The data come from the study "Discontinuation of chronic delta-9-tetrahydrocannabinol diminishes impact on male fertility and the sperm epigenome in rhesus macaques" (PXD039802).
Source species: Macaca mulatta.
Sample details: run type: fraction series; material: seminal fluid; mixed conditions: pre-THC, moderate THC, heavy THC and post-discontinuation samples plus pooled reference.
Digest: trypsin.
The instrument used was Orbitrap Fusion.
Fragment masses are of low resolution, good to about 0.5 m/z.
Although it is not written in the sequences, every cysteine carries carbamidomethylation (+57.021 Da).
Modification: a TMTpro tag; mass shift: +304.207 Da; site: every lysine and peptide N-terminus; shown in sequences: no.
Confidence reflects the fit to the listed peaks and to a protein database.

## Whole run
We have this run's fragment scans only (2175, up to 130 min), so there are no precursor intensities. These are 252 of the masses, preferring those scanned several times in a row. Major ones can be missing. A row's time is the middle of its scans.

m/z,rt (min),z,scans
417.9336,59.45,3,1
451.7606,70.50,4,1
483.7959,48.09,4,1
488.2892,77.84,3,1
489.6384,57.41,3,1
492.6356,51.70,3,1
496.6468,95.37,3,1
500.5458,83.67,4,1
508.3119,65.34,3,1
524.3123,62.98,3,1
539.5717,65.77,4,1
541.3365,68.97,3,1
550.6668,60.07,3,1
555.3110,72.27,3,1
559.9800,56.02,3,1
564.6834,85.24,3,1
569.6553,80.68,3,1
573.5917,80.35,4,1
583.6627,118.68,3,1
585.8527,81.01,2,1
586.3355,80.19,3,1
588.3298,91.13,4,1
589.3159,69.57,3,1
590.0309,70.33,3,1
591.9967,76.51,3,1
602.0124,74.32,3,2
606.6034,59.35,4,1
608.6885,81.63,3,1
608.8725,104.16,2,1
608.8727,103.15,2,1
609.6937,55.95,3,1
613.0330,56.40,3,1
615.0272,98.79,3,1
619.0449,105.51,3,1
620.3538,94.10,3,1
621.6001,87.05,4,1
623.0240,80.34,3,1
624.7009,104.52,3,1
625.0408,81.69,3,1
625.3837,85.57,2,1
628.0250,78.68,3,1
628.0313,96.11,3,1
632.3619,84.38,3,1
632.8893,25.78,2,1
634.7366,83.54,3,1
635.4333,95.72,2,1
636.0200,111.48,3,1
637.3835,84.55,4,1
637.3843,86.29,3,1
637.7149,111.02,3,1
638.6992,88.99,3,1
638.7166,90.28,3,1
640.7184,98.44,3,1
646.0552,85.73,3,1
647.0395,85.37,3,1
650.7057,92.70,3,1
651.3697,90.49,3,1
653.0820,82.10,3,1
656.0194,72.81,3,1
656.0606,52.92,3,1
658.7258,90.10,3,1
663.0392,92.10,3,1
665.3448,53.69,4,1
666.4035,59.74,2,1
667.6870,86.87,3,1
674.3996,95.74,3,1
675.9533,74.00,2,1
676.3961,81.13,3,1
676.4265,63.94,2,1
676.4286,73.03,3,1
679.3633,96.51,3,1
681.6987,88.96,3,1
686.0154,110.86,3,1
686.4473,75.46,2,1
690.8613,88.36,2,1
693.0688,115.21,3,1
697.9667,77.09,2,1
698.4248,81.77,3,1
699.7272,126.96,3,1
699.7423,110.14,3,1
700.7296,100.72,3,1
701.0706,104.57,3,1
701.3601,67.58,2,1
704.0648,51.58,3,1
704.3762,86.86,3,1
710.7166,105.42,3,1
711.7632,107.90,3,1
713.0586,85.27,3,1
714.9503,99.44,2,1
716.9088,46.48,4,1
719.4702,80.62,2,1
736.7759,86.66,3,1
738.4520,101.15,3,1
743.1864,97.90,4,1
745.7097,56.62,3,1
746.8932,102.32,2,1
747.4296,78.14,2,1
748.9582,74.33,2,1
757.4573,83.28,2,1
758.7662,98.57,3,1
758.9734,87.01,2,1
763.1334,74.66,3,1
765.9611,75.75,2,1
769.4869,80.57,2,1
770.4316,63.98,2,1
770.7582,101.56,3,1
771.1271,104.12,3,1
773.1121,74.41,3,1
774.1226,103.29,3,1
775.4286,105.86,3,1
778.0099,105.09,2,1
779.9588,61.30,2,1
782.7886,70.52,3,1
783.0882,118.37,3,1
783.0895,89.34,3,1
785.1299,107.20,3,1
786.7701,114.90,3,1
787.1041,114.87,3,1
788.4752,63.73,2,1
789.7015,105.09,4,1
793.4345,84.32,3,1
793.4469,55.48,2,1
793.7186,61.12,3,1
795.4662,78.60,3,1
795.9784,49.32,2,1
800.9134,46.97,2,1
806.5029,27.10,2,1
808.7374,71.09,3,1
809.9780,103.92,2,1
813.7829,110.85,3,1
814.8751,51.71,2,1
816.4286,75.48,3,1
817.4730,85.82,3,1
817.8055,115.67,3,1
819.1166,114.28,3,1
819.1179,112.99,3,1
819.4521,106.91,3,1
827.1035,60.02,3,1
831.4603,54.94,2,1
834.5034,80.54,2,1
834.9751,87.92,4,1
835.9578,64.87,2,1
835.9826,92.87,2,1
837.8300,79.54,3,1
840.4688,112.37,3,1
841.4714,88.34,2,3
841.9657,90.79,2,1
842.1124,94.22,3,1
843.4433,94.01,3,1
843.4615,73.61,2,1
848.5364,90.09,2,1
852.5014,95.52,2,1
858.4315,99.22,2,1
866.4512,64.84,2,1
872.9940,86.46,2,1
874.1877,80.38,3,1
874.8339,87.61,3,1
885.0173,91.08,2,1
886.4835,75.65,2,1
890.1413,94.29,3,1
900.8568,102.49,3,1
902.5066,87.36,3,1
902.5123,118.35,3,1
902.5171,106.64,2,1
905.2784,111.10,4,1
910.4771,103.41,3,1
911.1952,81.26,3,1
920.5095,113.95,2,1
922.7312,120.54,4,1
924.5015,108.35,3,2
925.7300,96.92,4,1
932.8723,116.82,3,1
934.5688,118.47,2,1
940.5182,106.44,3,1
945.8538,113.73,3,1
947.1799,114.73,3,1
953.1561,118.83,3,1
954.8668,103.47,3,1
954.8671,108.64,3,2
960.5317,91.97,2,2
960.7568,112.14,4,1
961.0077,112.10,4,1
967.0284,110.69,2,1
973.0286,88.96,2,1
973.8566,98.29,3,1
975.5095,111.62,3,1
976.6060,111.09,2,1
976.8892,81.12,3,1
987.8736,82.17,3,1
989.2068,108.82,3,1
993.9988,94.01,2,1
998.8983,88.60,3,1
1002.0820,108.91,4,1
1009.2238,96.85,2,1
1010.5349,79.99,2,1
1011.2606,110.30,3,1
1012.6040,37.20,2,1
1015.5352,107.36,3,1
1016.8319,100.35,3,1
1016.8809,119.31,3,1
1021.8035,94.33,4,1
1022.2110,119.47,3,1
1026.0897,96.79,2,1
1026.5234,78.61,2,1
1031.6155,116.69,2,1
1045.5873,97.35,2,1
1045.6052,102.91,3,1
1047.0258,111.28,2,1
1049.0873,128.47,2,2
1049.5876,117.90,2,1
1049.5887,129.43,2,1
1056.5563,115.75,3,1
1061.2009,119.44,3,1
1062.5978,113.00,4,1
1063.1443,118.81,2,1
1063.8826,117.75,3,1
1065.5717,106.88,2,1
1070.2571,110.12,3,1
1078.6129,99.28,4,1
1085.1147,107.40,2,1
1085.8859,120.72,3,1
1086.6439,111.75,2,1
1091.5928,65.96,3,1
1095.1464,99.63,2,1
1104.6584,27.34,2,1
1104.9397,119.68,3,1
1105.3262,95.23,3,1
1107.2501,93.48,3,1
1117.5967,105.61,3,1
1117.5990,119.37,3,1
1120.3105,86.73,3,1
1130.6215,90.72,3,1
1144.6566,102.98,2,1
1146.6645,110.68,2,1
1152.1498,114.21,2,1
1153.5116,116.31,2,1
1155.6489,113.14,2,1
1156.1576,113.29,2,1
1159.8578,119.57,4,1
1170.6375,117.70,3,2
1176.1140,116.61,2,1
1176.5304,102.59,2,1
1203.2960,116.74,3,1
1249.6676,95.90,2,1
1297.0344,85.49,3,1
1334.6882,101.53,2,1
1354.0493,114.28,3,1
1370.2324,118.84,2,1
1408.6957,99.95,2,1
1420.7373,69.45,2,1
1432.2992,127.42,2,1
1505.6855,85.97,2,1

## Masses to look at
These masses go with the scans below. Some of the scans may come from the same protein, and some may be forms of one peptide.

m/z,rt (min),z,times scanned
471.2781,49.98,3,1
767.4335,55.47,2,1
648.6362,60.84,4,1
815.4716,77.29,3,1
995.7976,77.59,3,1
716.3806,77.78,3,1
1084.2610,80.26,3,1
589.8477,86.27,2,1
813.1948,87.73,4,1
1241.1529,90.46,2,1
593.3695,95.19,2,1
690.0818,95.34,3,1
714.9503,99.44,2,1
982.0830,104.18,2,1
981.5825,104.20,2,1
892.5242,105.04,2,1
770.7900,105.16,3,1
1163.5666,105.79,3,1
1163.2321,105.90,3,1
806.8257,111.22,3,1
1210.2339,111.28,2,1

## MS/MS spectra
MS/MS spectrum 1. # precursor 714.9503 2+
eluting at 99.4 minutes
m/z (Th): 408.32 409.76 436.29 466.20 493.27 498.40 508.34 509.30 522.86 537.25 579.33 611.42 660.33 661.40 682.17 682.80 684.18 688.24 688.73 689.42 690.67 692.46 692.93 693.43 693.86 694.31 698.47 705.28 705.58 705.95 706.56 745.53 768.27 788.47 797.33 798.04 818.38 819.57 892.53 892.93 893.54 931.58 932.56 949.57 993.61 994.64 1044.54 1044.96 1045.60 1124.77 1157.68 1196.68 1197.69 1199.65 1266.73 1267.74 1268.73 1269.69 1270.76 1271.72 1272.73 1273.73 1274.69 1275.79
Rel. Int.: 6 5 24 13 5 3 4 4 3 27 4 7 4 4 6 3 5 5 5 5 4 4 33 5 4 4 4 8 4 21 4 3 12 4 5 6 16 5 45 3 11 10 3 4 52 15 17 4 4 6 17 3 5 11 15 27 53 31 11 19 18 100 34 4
Putative peptide: MTPALLLLPR
Assignment confidence: very high, 99%
Alternative assignments: none close
Fragment annotation:
ion	m/z
a1	408.32
b1	436.29
y4	498.40
a2	509.30
b2	537.25
y5	611.42
b4	705.28
precursor-H2O²⁺	705.95
b5	818.38
b5 13C	819.57
y8	892.53
b6	931.58
b6 13C	932.56
y9	993.61
y9 13C	994.64
b7	1044.54
b8	1157.68

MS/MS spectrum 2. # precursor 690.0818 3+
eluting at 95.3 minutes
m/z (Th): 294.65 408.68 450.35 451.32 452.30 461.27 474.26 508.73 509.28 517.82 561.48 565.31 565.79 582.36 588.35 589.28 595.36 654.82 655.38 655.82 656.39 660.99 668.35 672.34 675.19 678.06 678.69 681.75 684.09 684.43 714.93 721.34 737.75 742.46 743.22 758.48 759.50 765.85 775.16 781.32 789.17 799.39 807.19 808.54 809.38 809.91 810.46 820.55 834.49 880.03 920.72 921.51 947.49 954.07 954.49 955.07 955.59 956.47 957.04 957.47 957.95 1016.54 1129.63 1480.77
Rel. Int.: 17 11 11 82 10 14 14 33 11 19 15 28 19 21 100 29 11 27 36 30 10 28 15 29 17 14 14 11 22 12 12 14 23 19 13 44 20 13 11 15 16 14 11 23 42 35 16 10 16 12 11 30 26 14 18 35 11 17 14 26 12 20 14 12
Putative peptide: SELSLLSLYGIHK
Assignment confidence: very high, 99%
Alternative assignments: none close
Fragment annotation:
ion	m/z
y2²⁺	294.65
y1	451.32
y1 13C	452.30
y5²⁺	461.27
b6²⁺	474.26
b7-H2O²⁺	508.73
y6²⁺ or b7²⁺	517.82
y7²⁺	561.48
b8-H2O²⁺	565.31
y2	588.35
y2 13C	589.28
b9²⁺	655.82
b4	721.34
y4	758.48
y4 13C	759.50
b12²⁺	809.38
b5	834.49
y5	921.51
b6	947.49
b7-H2O	1016.54
b8-H2O	1129.63
b11	1480.77

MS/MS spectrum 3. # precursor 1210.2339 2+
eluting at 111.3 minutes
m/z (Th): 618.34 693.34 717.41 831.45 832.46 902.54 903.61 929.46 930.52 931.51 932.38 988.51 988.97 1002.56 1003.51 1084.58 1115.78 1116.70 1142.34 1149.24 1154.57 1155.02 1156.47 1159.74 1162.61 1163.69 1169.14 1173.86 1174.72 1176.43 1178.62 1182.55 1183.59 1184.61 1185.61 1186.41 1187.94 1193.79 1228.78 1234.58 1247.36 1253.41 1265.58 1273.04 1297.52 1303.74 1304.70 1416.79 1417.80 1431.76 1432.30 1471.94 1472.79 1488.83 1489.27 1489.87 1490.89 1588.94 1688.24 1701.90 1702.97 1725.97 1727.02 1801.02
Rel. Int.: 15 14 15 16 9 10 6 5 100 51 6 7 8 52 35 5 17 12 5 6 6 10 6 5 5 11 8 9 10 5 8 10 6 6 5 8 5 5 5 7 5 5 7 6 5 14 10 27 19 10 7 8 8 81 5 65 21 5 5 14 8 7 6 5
Putative peptide: IAEVGGVPYLLPLVNQK via the M+1 peak
Assignment confidence: very high, 99%
Alternative assignments: none close
Fragment annotation:
ion	m/z
b3	618.34
y3	693.34
b4	717.41
b6	831.45
b6 13C	832.46
a7	902.54
b7	930.52
b7 13C	931.51
y6	1002.56
y6 13C	1003.51
y7	1115.78
y7 13C	1116.70
a9	1162.61
y8	1228.78
b10	1303.74
b10 13C	1304.70
b11	1416.79
b11 13C	1417.80
y10-NH3	1471.94
y10-NH3 13C	1472.79
y10	1488.83
y13	1701.90
y13 13C	1702.97
b14	1725.97
b14 13C	1727.02
y14	1801.02

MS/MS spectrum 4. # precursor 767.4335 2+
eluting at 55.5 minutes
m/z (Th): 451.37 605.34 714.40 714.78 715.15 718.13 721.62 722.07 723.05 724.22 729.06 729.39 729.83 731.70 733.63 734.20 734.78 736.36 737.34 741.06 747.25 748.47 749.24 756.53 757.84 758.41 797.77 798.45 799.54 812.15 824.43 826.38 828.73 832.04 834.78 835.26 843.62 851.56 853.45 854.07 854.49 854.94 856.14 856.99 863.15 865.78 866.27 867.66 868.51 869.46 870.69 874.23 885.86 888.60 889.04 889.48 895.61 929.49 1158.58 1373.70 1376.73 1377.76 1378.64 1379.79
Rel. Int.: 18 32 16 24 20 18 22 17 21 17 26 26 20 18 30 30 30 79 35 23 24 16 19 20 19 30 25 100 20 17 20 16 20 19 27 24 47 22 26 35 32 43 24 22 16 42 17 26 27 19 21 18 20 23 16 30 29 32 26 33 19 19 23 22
Putative peptide: ATQMPSYK
Assignment confidence: high, 90%
Alternative assignments: none close
Fragment annotation:
ion	m/z
y1	451.37
b3	605.34
b4	736.36
b4 13C	737.34
precursor-H2O²⁺	758.41
y4	798.45
y4 13C	799.54
y5	929.49
y7	1158.58

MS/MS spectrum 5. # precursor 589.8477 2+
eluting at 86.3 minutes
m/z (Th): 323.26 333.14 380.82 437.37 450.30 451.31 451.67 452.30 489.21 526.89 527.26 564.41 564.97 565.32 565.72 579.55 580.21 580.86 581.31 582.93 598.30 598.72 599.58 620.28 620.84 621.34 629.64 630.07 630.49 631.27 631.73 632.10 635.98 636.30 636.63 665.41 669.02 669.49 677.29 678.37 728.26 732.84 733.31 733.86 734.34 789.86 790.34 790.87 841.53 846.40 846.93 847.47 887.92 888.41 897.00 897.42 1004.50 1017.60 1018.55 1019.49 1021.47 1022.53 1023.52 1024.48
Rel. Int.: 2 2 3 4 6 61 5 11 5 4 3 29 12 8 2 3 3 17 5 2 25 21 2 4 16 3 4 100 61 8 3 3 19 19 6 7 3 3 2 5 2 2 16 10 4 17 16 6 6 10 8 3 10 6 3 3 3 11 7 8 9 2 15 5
Putative peptide: M[Oxidation]PALLSAR
Assignment confidence: low, 55%
Alternative assignments: something unlisted [low, 45%]
Fragment annotation:
ion	m/z
y3	333.14
precursor-H2O²⁺	580.86
b3	620.28
y6	630.07
b4	733.31
b5	846.40
b7	1004.50

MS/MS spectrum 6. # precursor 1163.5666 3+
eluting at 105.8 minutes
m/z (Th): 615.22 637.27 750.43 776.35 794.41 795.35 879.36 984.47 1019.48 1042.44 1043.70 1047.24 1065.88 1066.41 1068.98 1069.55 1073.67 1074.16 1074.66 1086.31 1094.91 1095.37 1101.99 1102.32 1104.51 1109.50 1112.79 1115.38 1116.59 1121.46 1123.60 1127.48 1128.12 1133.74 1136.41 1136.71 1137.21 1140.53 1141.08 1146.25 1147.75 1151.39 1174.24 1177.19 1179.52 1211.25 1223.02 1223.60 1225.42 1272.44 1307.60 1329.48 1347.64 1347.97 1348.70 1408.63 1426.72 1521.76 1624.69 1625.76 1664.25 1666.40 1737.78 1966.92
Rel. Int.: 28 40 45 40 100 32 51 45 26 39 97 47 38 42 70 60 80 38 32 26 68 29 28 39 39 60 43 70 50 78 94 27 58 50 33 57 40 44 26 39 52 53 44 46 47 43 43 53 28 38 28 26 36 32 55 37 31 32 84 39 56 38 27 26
Putative peptide: ESSWPQGFGQLTQ[Deamidated]LGMEQHYELGEYIR
Assignment confidence: moderate, 75%
Alternative assignments: ESSWPQGFGQLTQLGMEQHYELGEYIR via the M+1 peak [very low, 15%]
Fragment annotation (best match):
ion	m/z
y5	637.27
y6	750.43
b4-H2O	776.35
b4	794.41
b4 13C	795.35
y7	879.36
y16²⁺	984.47
b6	1019.48
y8	1042.44
y19²⁺	1133.74
y9	1179.52
b8	1223.60
y10	1307.60
y23²⁺	1347.97
b10	1408.63
b22²⁺	1426.72
b11	1521.76
y13	1624.69
y13 13C	1625.76
y14	1737.78

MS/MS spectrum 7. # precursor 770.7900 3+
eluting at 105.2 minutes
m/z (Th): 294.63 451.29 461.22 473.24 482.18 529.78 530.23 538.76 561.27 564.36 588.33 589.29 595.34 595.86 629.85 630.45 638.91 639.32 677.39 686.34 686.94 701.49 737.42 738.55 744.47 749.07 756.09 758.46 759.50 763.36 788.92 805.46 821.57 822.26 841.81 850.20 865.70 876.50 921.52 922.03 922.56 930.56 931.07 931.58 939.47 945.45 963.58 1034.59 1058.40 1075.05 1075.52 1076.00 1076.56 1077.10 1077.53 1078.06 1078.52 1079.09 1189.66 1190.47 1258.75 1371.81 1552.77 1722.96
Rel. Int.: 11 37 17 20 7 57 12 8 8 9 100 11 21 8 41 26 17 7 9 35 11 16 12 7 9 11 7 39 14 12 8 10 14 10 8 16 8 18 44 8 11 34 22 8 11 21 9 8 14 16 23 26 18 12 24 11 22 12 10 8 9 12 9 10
Relative to scan 2, the neutral mass is about 242.12 Da heavier. Recurring here: scan 2's y1, y2, y2²⁺, y4, y5, y5²⁺ and y7²⁺. Moved by the same mass, divided by the ion's charge: that scan's b4 to 963.58 (b6 here), b6 to 1189.66 (b8 here), b6²⁺ to 595.34 (b8²⁺ here), b11 to 1722.96 (b13 here), b12²⁺ to 930.56 (b14²⁺ here).
Putative peptide: ELSELSLLSLYGIHK
Assignment confidence: very high, 99%
Alternative assignments: none close
Fragment annotation:
ion	m/z
y2²⁺	294.63
y1	451.29
y5²⁺	461.22
b6²⁺	482.18
b7-H2O²⁺	529.78
b7²⁺	538.76
y7²⁺	561.27
y2	588.33
y2 13C	589.29
b8²⁺	595.34
b9-H2O²⁺	629.85
b9²⁺	638.91
b10-H2O²⁺	686.34
y3	701.49
y4	758.46
y4 13C	759.50
b4	763.36
b12²⁺	805.46
b5	876.50
y5	921.52
b14²⁺	930.56
y14²⁺	939.47
b6-H2O	945.45
b6	963.58
y6	1034.59
b8	1189.66
b8 13C	1190.47
b10-H2O	1371.81
b11	1552.77
b13	1722.96

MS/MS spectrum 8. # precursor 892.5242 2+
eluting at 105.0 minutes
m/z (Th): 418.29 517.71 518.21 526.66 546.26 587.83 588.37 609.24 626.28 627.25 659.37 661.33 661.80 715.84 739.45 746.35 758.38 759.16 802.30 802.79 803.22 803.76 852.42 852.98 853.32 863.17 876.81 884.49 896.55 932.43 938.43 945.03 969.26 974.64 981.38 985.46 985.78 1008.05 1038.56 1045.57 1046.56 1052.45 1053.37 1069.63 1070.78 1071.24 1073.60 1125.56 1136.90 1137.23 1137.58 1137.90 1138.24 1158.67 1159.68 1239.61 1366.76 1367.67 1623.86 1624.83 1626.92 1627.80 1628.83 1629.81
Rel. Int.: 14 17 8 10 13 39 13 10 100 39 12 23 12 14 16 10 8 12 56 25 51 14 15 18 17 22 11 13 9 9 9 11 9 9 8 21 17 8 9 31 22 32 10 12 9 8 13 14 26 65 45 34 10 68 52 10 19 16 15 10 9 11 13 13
Putative peptide: IQLSWLLPPQER
Assignment confidence: very high, 99%
Alternative assignments: none close
Fragment annotation:
ion	m/z
b1	418.29
a2	518.21
b2	546.26
y5-NH3	609.24
y5	626.28
y5 13C	627.25
b3	659.37
y6	739.45
b4	746.35
y7	852.42
b5	932.43
y8	1038.56
b6	1045.57
b6 13C	1046.56
y9	1125.56
b7	1158.67
b7 13C	1159.68
y11	1366.76
y11 13C	1367.67

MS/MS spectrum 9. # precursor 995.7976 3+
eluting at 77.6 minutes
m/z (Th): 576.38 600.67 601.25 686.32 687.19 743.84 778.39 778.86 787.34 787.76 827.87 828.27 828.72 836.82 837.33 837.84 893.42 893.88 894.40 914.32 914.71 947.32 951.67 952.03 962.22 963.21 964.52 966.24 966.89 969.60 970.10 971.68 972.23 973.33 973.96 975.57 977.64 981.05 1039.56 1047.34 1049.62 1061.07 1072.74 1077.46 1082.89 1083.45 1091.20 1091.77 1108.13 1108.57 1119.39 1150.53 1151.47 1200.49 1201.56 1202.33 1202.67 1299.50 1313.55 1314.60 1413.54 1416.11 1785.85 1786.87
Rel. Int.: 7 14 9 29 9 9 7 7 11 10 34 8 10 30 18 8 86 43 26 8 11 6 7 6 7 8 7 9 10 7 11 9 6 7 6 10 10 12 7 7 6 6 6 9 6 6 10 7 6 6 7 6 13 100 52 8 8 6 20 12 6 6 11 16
Putative peptide: RDPCGCYSVSSVLPGCAEPWNNR
Assignment confidence: high, 90%
Alternative assignments: none close
Fragment annotation:
ion	m/z
b2	576.38
y10²⁺	600.67
y5	686.32
y5 13C	687.19
b10²⁺	743.84
b11-H2O²⁺	778.39
b11²⁺	787.34
b12-H2O²⁺	827.87
b12²⁺	836.82
b13²⁺	893.42
y18-H2O²⁺	1039.56
b18²⁺	1150.53
y10	1200.49
y10 13C	1201.56
y11	1313.55
y11 13C	1314.60
b13	1785.85

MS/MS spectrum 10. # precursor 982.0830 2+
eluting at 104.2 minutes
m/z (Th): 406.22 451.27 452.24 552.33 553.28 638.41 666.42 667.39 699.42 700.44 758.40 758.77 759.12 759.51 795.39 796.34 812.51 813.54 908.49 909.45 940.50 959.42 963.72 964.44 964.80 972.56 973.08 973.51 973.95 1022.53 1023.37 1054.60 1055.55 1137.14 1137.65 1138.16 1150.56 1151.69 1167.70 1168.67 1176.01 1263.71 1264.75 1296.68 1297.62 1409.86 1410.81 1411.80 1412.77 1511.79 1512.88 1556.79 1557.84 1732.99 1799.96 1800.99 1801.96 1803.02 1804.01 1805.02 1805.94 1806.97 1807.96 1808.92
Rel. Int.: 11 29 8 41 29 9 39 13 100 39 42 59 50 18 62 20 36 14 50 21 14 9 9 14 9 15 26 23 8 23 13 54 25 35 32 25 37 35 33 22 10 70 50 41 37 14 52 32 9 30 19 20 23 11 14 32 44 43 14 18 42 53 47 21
Putative peptide: TFIEINQIFTK via the M+1 peak
Assignment confidence: very high, 99%
Alternative assignments: none close
Fragment annotation:
ion	m/z
b1	406.22
y1	451.27
y1 13C	452.24
y2	552.33
b2	553.28
a3	638.41
b3	666.42
b3 13C	667.39
y3	699.42
y3 13C	700.44
b4	795.39
b4 13C	796.34
y4	812.51
y4 13C	813.54
b5	908.49
b5 13C	909.45
y5	940.50
precursor-H2O²⁺	972.56
precursor-NH3²⁺	973.51
b6	1022.53
b6 13C	1023.37
y6	1054.60
y6 13C	1055.55
b7	1150.56
y7	1167.70
y7 13C	1168.67
b8	1263.71
b8 13C	1264.75
y8	1296.68
y8 13C	1297.62
y9	1409.86
b9	1410.81
b9 13C	1411.80
b10	1511.79
b10 13C	1512.88
y10	1556.79
y10 13C	1557.84

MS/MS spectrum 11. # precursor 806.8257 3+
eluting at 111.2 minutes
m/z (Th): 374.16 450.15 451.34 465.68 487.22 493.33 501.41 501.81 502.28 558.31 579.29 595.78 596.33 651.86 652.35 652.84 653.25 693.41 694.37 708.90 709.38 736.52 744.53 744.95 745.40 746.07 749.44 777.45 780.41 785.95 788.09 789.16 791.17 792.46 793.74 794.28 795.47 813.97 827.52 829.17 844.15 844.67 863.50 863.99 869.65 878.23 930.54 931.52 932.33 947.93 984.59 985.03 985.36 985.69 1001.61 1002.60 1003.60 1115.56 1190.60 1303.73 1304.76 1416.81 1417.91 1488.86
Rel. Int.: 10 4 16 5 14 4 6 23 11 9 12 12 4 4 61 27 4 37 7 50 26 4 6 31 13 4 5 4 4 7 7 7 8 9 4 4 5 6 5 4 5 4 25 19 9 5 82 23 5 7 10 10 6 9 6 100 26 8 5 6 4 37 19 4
Putative peptide: IAEVGGVPYLLPLVNQK
Assignment confidence: very high, 99%
Alternative assignments: none close
Fragment annotation:
ion	m/z
y1	451.34
y6²⁺	501.81
y7²⁺	558.31
y2	579.29
b9²⁺	595.78
b10²⁺	652.35
y3	693.41
y3 13C	694.37
b11²⁺	708.90
y10²⁺	744.95
y4	792.46
b14²⁺	863.50
b7	930.54
b7 13C	931.52
b16²⁺	985.03
y6	1002.60
y6 13C	1003.60
y7	1115.56
b9	1190.60
b10	1303.73
b10 13C	1304.76
b11	1416.81
b11 13C	1417.91
y10	1488.86

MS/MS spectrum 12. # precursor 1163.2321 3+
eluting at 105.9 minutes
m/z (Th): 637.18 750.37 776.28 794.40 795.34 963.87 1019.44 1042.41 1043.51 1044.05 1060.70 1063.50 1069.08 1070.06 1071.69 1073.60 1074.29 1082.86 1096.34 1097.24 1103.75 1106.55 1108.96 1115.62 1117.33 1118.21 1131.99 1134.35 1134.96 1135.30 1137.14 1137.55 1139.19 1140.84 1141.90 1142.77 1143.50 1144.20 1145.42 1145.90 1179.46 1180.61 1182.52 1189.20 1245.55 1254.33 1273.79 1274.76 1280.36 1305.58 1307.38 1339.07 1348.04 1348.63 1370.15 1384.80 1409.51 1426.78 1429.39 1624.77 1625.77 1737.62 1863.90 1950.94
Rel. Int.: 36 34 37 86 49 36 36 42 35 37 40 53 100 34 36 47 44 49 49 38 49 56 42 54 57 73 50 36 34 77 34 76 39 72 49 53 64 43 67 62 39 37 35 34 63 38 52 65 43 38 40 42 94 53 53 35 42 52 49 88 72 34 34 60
Putative peptide: ESSWPQGFGQLTQLGMEQHYELGEYIR
Assignment confidence: high, 90%
Alternative assignments: none close
Fragment annotation:
ion	m/z
y5	637.18
y6	750.37
b4	794.40
b4 13C	795.34
b6	1019.44
y8	1042.41
y8 13C	1043.51
y9	1179.46
y9 13C	1180.61
b20²⁺	1305.58
y23²⁺	1348.04
y13	1624.77
y13 13C	1625.77
b14	1863.90

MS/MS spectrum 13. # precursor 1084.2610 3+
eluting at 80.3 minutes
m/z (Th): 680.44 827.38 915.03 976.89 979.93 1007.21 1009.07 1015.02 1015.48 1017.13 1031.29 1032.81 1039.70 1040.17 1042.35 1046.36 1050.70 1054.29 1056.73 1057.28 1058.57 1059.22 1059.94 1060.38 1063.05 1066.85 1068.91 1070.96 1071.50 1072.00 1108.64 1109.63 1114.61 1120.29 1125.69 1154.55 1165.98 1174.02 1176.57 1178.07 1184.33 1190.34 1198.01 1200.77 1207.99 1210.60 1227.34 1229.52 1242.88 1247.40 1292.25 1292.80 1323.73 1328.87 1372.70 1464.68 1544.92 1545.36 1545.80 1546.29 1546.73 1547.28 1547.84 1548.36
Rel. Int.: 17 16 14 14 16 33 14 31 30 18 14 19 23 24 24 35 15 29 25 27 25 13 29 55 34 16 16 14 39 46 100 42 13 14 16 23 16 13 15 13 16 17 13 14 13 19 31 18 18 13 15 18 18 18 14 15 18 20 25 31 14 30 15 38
Putative peptide: KGDTFSCMVGHEALPLAFTQK via the M+1 peak
Assignment confidence: moderate, 80%
Alternative assignments: something unlisted [very low, 20%]
Fragment annotation:
ion	m/z
y3	680.44
y4	827.38
b13²⁺	1015.02
b14²⁺	1072.00
y7	1108.64
y7 13C	1109.63
b15²⁺	1120.29
b16²⁺	1176.57
y9	1292.80

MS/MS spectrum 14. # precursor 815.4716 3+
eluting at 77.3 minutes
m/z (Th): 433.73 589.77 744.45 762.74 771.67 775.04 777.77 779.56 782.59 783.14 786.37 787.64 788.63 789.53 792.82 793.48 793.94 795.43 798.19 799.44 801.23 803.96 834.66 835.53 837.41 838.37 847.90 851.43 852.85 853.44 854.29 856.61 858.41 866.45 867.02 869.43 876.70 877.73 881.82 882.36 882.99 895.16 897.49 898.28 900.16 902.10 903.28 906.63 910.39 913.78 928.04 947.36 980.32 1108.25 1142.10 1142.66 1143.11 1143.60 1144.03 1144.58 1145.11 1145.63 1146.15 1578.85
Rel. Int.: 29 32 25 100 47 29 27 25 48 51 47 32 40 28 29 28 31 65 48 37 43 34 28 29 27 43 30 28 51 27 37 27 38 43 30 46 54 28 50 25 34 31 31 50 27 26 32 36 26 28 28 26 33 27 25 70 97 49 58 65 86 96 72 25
Putative peptide: KEPSQGTTTFAVTSILR
Assignment confidence: high, 90%
Alternative assignments: none close
Fragment annotation:
ion	m/z
b2²⁺	433.73
b10-H2O²⁺	834.66
y16²⁺	854.29
b2	866.45
y8	906.63
y15	1578.85

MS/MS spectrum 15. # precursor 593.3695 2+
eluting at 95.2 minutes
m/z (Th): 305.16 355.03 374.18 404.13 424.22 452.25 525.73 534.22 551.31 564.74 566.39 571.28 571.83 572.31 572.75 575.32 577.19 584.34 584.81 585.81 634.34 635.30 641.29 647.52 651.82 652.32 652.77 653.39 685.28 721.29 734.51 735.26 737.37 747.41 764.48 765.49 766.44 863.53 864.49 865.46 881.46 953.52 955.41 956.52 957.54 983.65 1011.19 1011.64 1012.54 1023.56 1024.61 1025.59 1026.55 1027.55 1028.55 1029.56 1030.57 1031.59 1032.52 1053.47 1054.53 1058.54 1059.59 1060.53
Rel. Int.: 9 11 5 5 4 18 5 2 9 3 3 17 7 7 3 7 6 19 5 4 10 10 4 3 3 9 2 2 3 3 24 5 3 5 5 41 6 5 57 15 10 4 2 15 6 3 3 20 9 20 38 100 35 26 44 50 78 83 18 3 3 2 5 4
Putative peptide: FVTLVFR
Assignment confidence: very high, 99%
Alternative assignments: none close
Fragment annotation:
ion	m/z
y2-NH3	305.16
y3-NH3	404.13
a1	424.22
b1	452.25
b2	551.31
precursor-H2O²⁺	584.34
b3-H2O	634.34
y5	635.30
b3	652.32
y6	734.51
b4-H2O	747.41
b4	765.49
b4 13C	766.44
b5	864.49
b5 13C	865.46
b6	1011.64
b6 13C	1012.54

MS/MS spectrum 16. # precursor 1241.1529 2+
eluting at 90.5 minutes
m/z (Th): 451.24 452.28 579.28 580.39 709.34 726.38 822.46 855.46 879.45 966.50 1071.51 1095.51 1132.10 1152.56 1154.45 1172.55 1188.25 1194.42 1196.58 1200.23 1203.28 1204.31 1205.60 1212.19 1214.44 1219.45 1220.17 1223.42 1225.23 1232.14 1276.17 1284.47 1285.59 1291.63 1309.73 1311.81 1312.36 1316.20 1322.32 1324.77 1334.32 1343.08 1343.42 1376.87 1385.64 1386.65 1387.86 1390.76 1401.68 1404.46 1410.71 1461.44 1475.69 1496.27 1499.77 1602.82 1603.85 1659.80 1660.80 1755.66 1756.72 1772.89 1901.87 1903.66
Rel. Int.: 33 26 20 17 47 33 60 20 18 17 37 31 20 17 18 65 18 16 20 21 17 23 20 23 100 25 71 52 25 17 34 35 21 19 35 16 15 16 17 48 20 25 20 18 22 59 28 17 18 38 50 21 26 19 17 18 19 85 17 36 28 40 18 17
Putative peptide: FQELGSETLTSEEFQK
Assignment confidence: very high, 99%
Alternative assignments: none close
Fragment annotation:
ion	m/z
y1	451.24
b1	452.28
y2	579.28
b3	709.34
y3	726.38
b4	822.46
y4	855.46
b5	879.45
b6	966.50
y6	1071.51
b7	1095.51
y7	1172.55
b8	1196.58
precursor-H2O²⁺	1232.14
b9-H2O	1291.63
b9	1309.73
y9	1386.65
b10	1410.71
y11	1602.82
y11 13C	1603.85
y12	1659.80
y12 13C	1660.80
y13	1772.89
y14	1901.87

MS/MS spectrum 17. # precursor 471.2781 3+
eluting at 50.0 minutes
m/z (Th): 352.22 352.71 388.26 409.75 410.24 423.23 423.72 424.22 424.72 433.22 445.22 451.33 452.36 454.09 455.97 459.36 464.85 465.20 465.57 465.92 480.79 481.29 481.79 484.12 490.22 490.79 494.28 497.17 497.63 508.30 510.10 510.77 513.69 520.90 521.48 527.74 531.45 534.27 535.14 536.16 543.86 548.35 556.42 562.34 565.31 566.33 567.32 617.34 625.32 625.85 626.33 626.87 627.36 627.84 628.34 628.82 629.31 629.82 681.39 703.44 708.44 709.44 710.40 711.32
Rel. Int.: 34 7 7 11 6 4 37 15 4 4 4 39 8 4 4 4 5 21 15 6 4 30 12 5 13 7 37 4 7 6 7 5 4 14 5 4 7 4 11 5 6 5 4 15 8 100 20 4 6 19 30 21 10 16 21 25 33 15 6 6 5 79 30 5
Putative peptide: LSGFHDK
Assignment confidence: very high, 99%
Alternative assignments: none close
Fragment annotation:
ion	m/z
y3²⁺	352.22
b5²⁺	423.72
y1	451.33
y1 13C	452.36
precursor-H2O³⁺	465.57
b6²⁺	481.29
b3	562.34
y2	566.33
y2 13C	567.32
y3	703.44
b4	709.44
b4 13C	710.40

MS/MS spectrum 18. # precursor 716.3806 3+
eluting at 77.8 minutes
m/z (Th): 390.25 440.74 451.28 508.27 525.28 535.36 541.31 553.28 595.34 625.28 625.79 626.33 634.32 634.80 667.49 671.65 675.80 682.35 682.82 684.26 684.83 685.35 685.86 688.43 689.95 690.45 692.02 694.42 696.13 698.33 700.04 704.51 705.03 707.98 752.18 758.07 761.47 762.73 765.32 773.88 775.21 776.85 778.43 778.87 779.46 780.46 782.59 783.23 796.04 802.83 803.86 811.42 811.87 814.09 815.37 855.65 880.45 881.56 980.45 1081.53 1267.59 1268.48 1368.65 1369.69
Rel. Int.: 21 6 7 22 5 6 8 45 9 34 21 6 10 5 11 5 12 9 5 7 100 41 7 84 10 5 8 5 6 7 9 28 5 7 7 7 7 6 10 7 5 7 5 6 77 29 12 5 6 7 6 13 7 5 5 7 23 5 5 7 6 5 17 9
Putative peptide: DPSGATFTWTPSSGK
Assignment confidence: very high, 99%
Alternative assignments: none close
Fragment annotation:
ion	m/z
y5²⁺	390.25
y6²⁺	440.74
y1	451.28
y2	508.27
b8²⁺	541.31
y3	595.34
b9-H2O²⁺	625.28
b9²⁺	634.32
b10-H2O²⁺	675.80
y4	682.35
b10²⁺	684.83
y5-H2O	761.47
b12²⁺	776.85
y5	779.46
y5 13C	780.46
b13-H2O²⁺	811.42
b6-H2O	815.37
y6	880.45
y6 13C	881.56
b7	980.45
b8	1081.53
b9	1267.59
b9 13C	1268.48
b10	1368.65
b10 13C	1369.69

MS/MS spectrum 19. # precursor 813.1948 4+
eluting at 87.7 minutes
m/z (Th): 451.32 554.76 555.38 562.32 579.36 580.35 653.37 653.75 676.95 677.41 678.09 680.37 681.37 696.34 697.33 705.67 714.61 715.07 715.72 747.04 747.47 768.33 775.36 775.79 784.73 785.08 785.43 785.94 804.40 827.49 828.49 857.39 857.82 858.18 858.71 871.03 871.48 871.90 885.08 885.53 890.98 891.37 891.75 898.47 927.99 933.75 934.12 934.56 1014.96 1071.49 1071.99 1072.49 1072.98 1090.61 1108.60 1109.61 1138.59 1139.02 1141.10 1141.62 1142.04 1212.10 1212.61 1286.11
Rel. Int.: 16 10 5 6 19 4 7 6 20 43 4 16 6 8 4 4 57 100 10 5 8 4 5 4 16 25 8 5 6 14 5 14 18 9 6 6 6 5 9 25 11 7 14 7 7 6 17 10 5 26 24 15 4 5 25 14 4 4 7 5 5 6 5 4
Putative peptide: KGDTFSCMVGHEALPLAFTQK
Assignment confidence: very high, 99%
Alternative assignments: none close
Fragment annotation:
ion	m/z
y1	451.32
y7²⁺	554.76
y2-NH3	562.32
y2	579.36
y2 13C	580.35
b13³⁺	677.41
y3	680.37
y3 13C	681.37
b14³⁺	715.07
b8²⁺	768.33
b16³⁺	785.08
y4	827.49
y4 13C	828.49
y13²⁺ or b18³⁺	857.82
y5	898.47
b20³⁺	934.12
b13²⁺	1014.96
b14²⁺	1071.49
y7-H2O	1090.61
y7	1108.60
y7 13C	1109.61
b17²⁺	1212.10

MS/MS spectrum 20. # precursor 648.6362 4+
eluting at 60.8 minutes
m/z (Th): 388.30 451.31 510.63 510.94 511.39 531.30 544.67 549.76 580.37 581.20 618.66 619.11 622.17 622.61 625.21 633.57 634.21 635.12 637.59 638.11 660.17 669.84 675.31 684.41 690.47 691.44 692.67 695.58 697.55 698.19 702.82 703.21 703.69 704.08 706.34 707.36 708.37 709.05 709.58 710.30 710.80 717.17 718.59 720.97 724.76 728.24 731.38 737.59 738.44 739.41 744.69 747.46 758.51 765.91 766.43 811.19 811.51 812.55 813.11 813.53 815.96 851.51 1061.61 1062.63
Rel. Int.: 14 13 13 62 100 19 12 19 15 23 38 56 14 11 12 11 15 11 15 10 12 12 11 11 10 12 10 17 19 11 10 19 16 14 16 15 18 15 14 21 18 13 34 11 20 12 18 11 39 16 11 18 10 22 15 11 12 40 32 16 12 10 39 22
Putative peptide: IGACPSAHKPLLGTEK
Assignment confidence: very high, 99%
Alternative assignments: none close
Fragment annotation:
ion	m/z
y1	451.31
b9³⁺	511.39
b8²⁺	549.76
y2	580.37
b12³⁺	619.11
b4	706.34
y4	738.44
y4 13C	739.41
y8²⁺	747.46
b9²⁺	765.91
y9²⁺	815.96
y5 or y10²⁺	851.51
y7	1061.61
y7 13C	1062.63

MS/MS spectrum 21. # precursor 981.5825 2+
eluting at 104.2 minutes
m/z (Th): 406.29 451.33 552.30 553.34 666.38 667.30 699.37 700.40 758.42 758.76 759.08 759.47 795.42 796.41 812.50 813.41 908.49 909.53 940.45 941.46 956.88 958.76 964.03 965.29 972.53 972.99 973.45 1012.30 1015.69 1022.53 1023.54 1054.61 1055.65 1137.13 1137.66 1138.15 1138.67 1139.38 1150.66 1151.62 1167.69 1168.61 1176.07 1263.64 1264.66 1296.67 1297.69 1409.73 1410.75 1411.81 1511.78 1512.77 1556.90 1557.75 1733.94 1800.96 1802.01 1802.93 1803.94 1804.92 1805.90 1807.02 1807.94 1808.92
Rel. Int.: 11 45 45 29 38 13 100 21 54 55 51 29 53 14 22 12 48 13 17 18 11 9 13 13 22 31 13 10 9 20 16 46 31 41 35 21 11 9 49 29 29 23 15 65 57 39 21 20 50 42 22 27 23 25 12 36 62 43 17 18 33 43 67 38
Putative peptide: TFIEINQIFTK
Assignment confidence: very high, 99%
Alternative assignments: none close
Fragment annotation:
ion	m/z
b1	406.29
y1	451.33
y2	552.30
b3	666.38
b3 13C	667.30
y3	699.37
y3 13C	700.40
b4	795.42
b4 13C	796.41
y4	812.50
y4 13C	813.41
b5	908.49
b5 13C	909.53
y5	940.45
precursor-H2O²⁺	972.99
b6	1022.53
b6 13C	1023.54
y6	1054.61
y6 13C	1055.65
b7	1150.66
b7 13C	1151.62
y7	1167.69
y7 13C	1168.61
b8	1263.64
b8 13C	1264.66
y8	1296.67
y8 13C	1297.69
y9	1409.73
b9	1410.75
b9 13C	1411.81
b10	1511.78
y10	1556.90
y10 13C	1557.75

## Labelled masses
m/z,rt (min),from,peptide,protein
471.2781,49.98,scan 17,LSGFHDK,ACP3
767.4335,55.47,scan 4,ATQMPSYK,ACP3
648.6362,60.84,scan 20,IGACPSAHKPLLGTEK,Prosaposin (G7N278)
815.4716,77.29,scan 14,KEPSQGTTTFAVTSILR,Ig-like domain-containing protein (H9H2V9)
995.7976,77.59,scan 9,RDPCGCYSVSSVLPGCAEPWNNR,Ig-like domain-containing protein (H9H2V9)
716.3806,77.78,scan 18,DPSGATFTWTPSSGK,Ig-like domain-containing protein (H9H2V9)
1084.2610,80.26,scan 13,KGDTFSCMVGHEALPLAFTQK via the M+1 peak (uncertain),"Ig-like domain-containing protein (H9H2V9), if the peptide is right"
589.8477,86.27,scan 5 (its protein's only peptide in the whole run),M[Oxidation]PALLSAR (uncertain),"L1CAM, if the peptide is right (rests on one peptide)"
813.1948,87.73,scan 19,KGDTFSCMVGHEALPLAFTQK,Ig-like domain-containing protein (H9H2V9)
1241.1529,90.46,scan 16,FQELGSETLTSEEFQK,ACP3
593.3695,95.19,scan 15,FVTLVFR,ACP3
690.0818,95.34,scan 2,SELSLLSLYGIHK,ACP3
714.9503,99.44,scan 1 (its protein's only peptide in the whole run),MTPALLLLPR,AMH (rests on one peptide)
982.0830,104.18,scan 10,TFIEINQIFTK via the M+1 peak,SLC2A5
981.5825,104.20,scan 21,TFIEINQIFTK,SLC2A5
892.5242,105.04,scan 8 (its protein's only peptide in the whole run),IQLSWLLPPQER,PTPRF (rests on one peptide)
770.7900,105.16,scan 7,ELSELSLLSLYGIHK,ACP3
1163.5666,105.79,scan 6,ESSWPQGFGQLTQ[Deamidated]LGMEQHYELGEYIR (uncertain),ACP3
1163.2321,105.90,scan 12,ESSWPQGFGQLTQLGMEQHYELGEYIR,ACP3
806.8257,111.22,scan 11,IAEVGGVPYLLPLVNQK,MED17
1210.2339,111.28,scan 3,IAEVGGVPYLLPLVNQK via the M+1 peak,MED17

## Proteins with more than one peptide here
- Scans 2, 4, 6, 7, 12, 15, 16 and 17: 7 peptides of acid phosphatase (ACP3, F7FVP6). These scans cover residues 37-43, 60-86, 164-179, 194-200, 237-251 and 274-281 of its 418 residues.
- Scans 9, 14, 18 and 19: 4 peptides of Ig-like domain-containing protein (H9H2V9). These scans cover residues 154-168, 177-199, 283-299 and 307-327 of its 404 residues. Scan 13 may belong here too.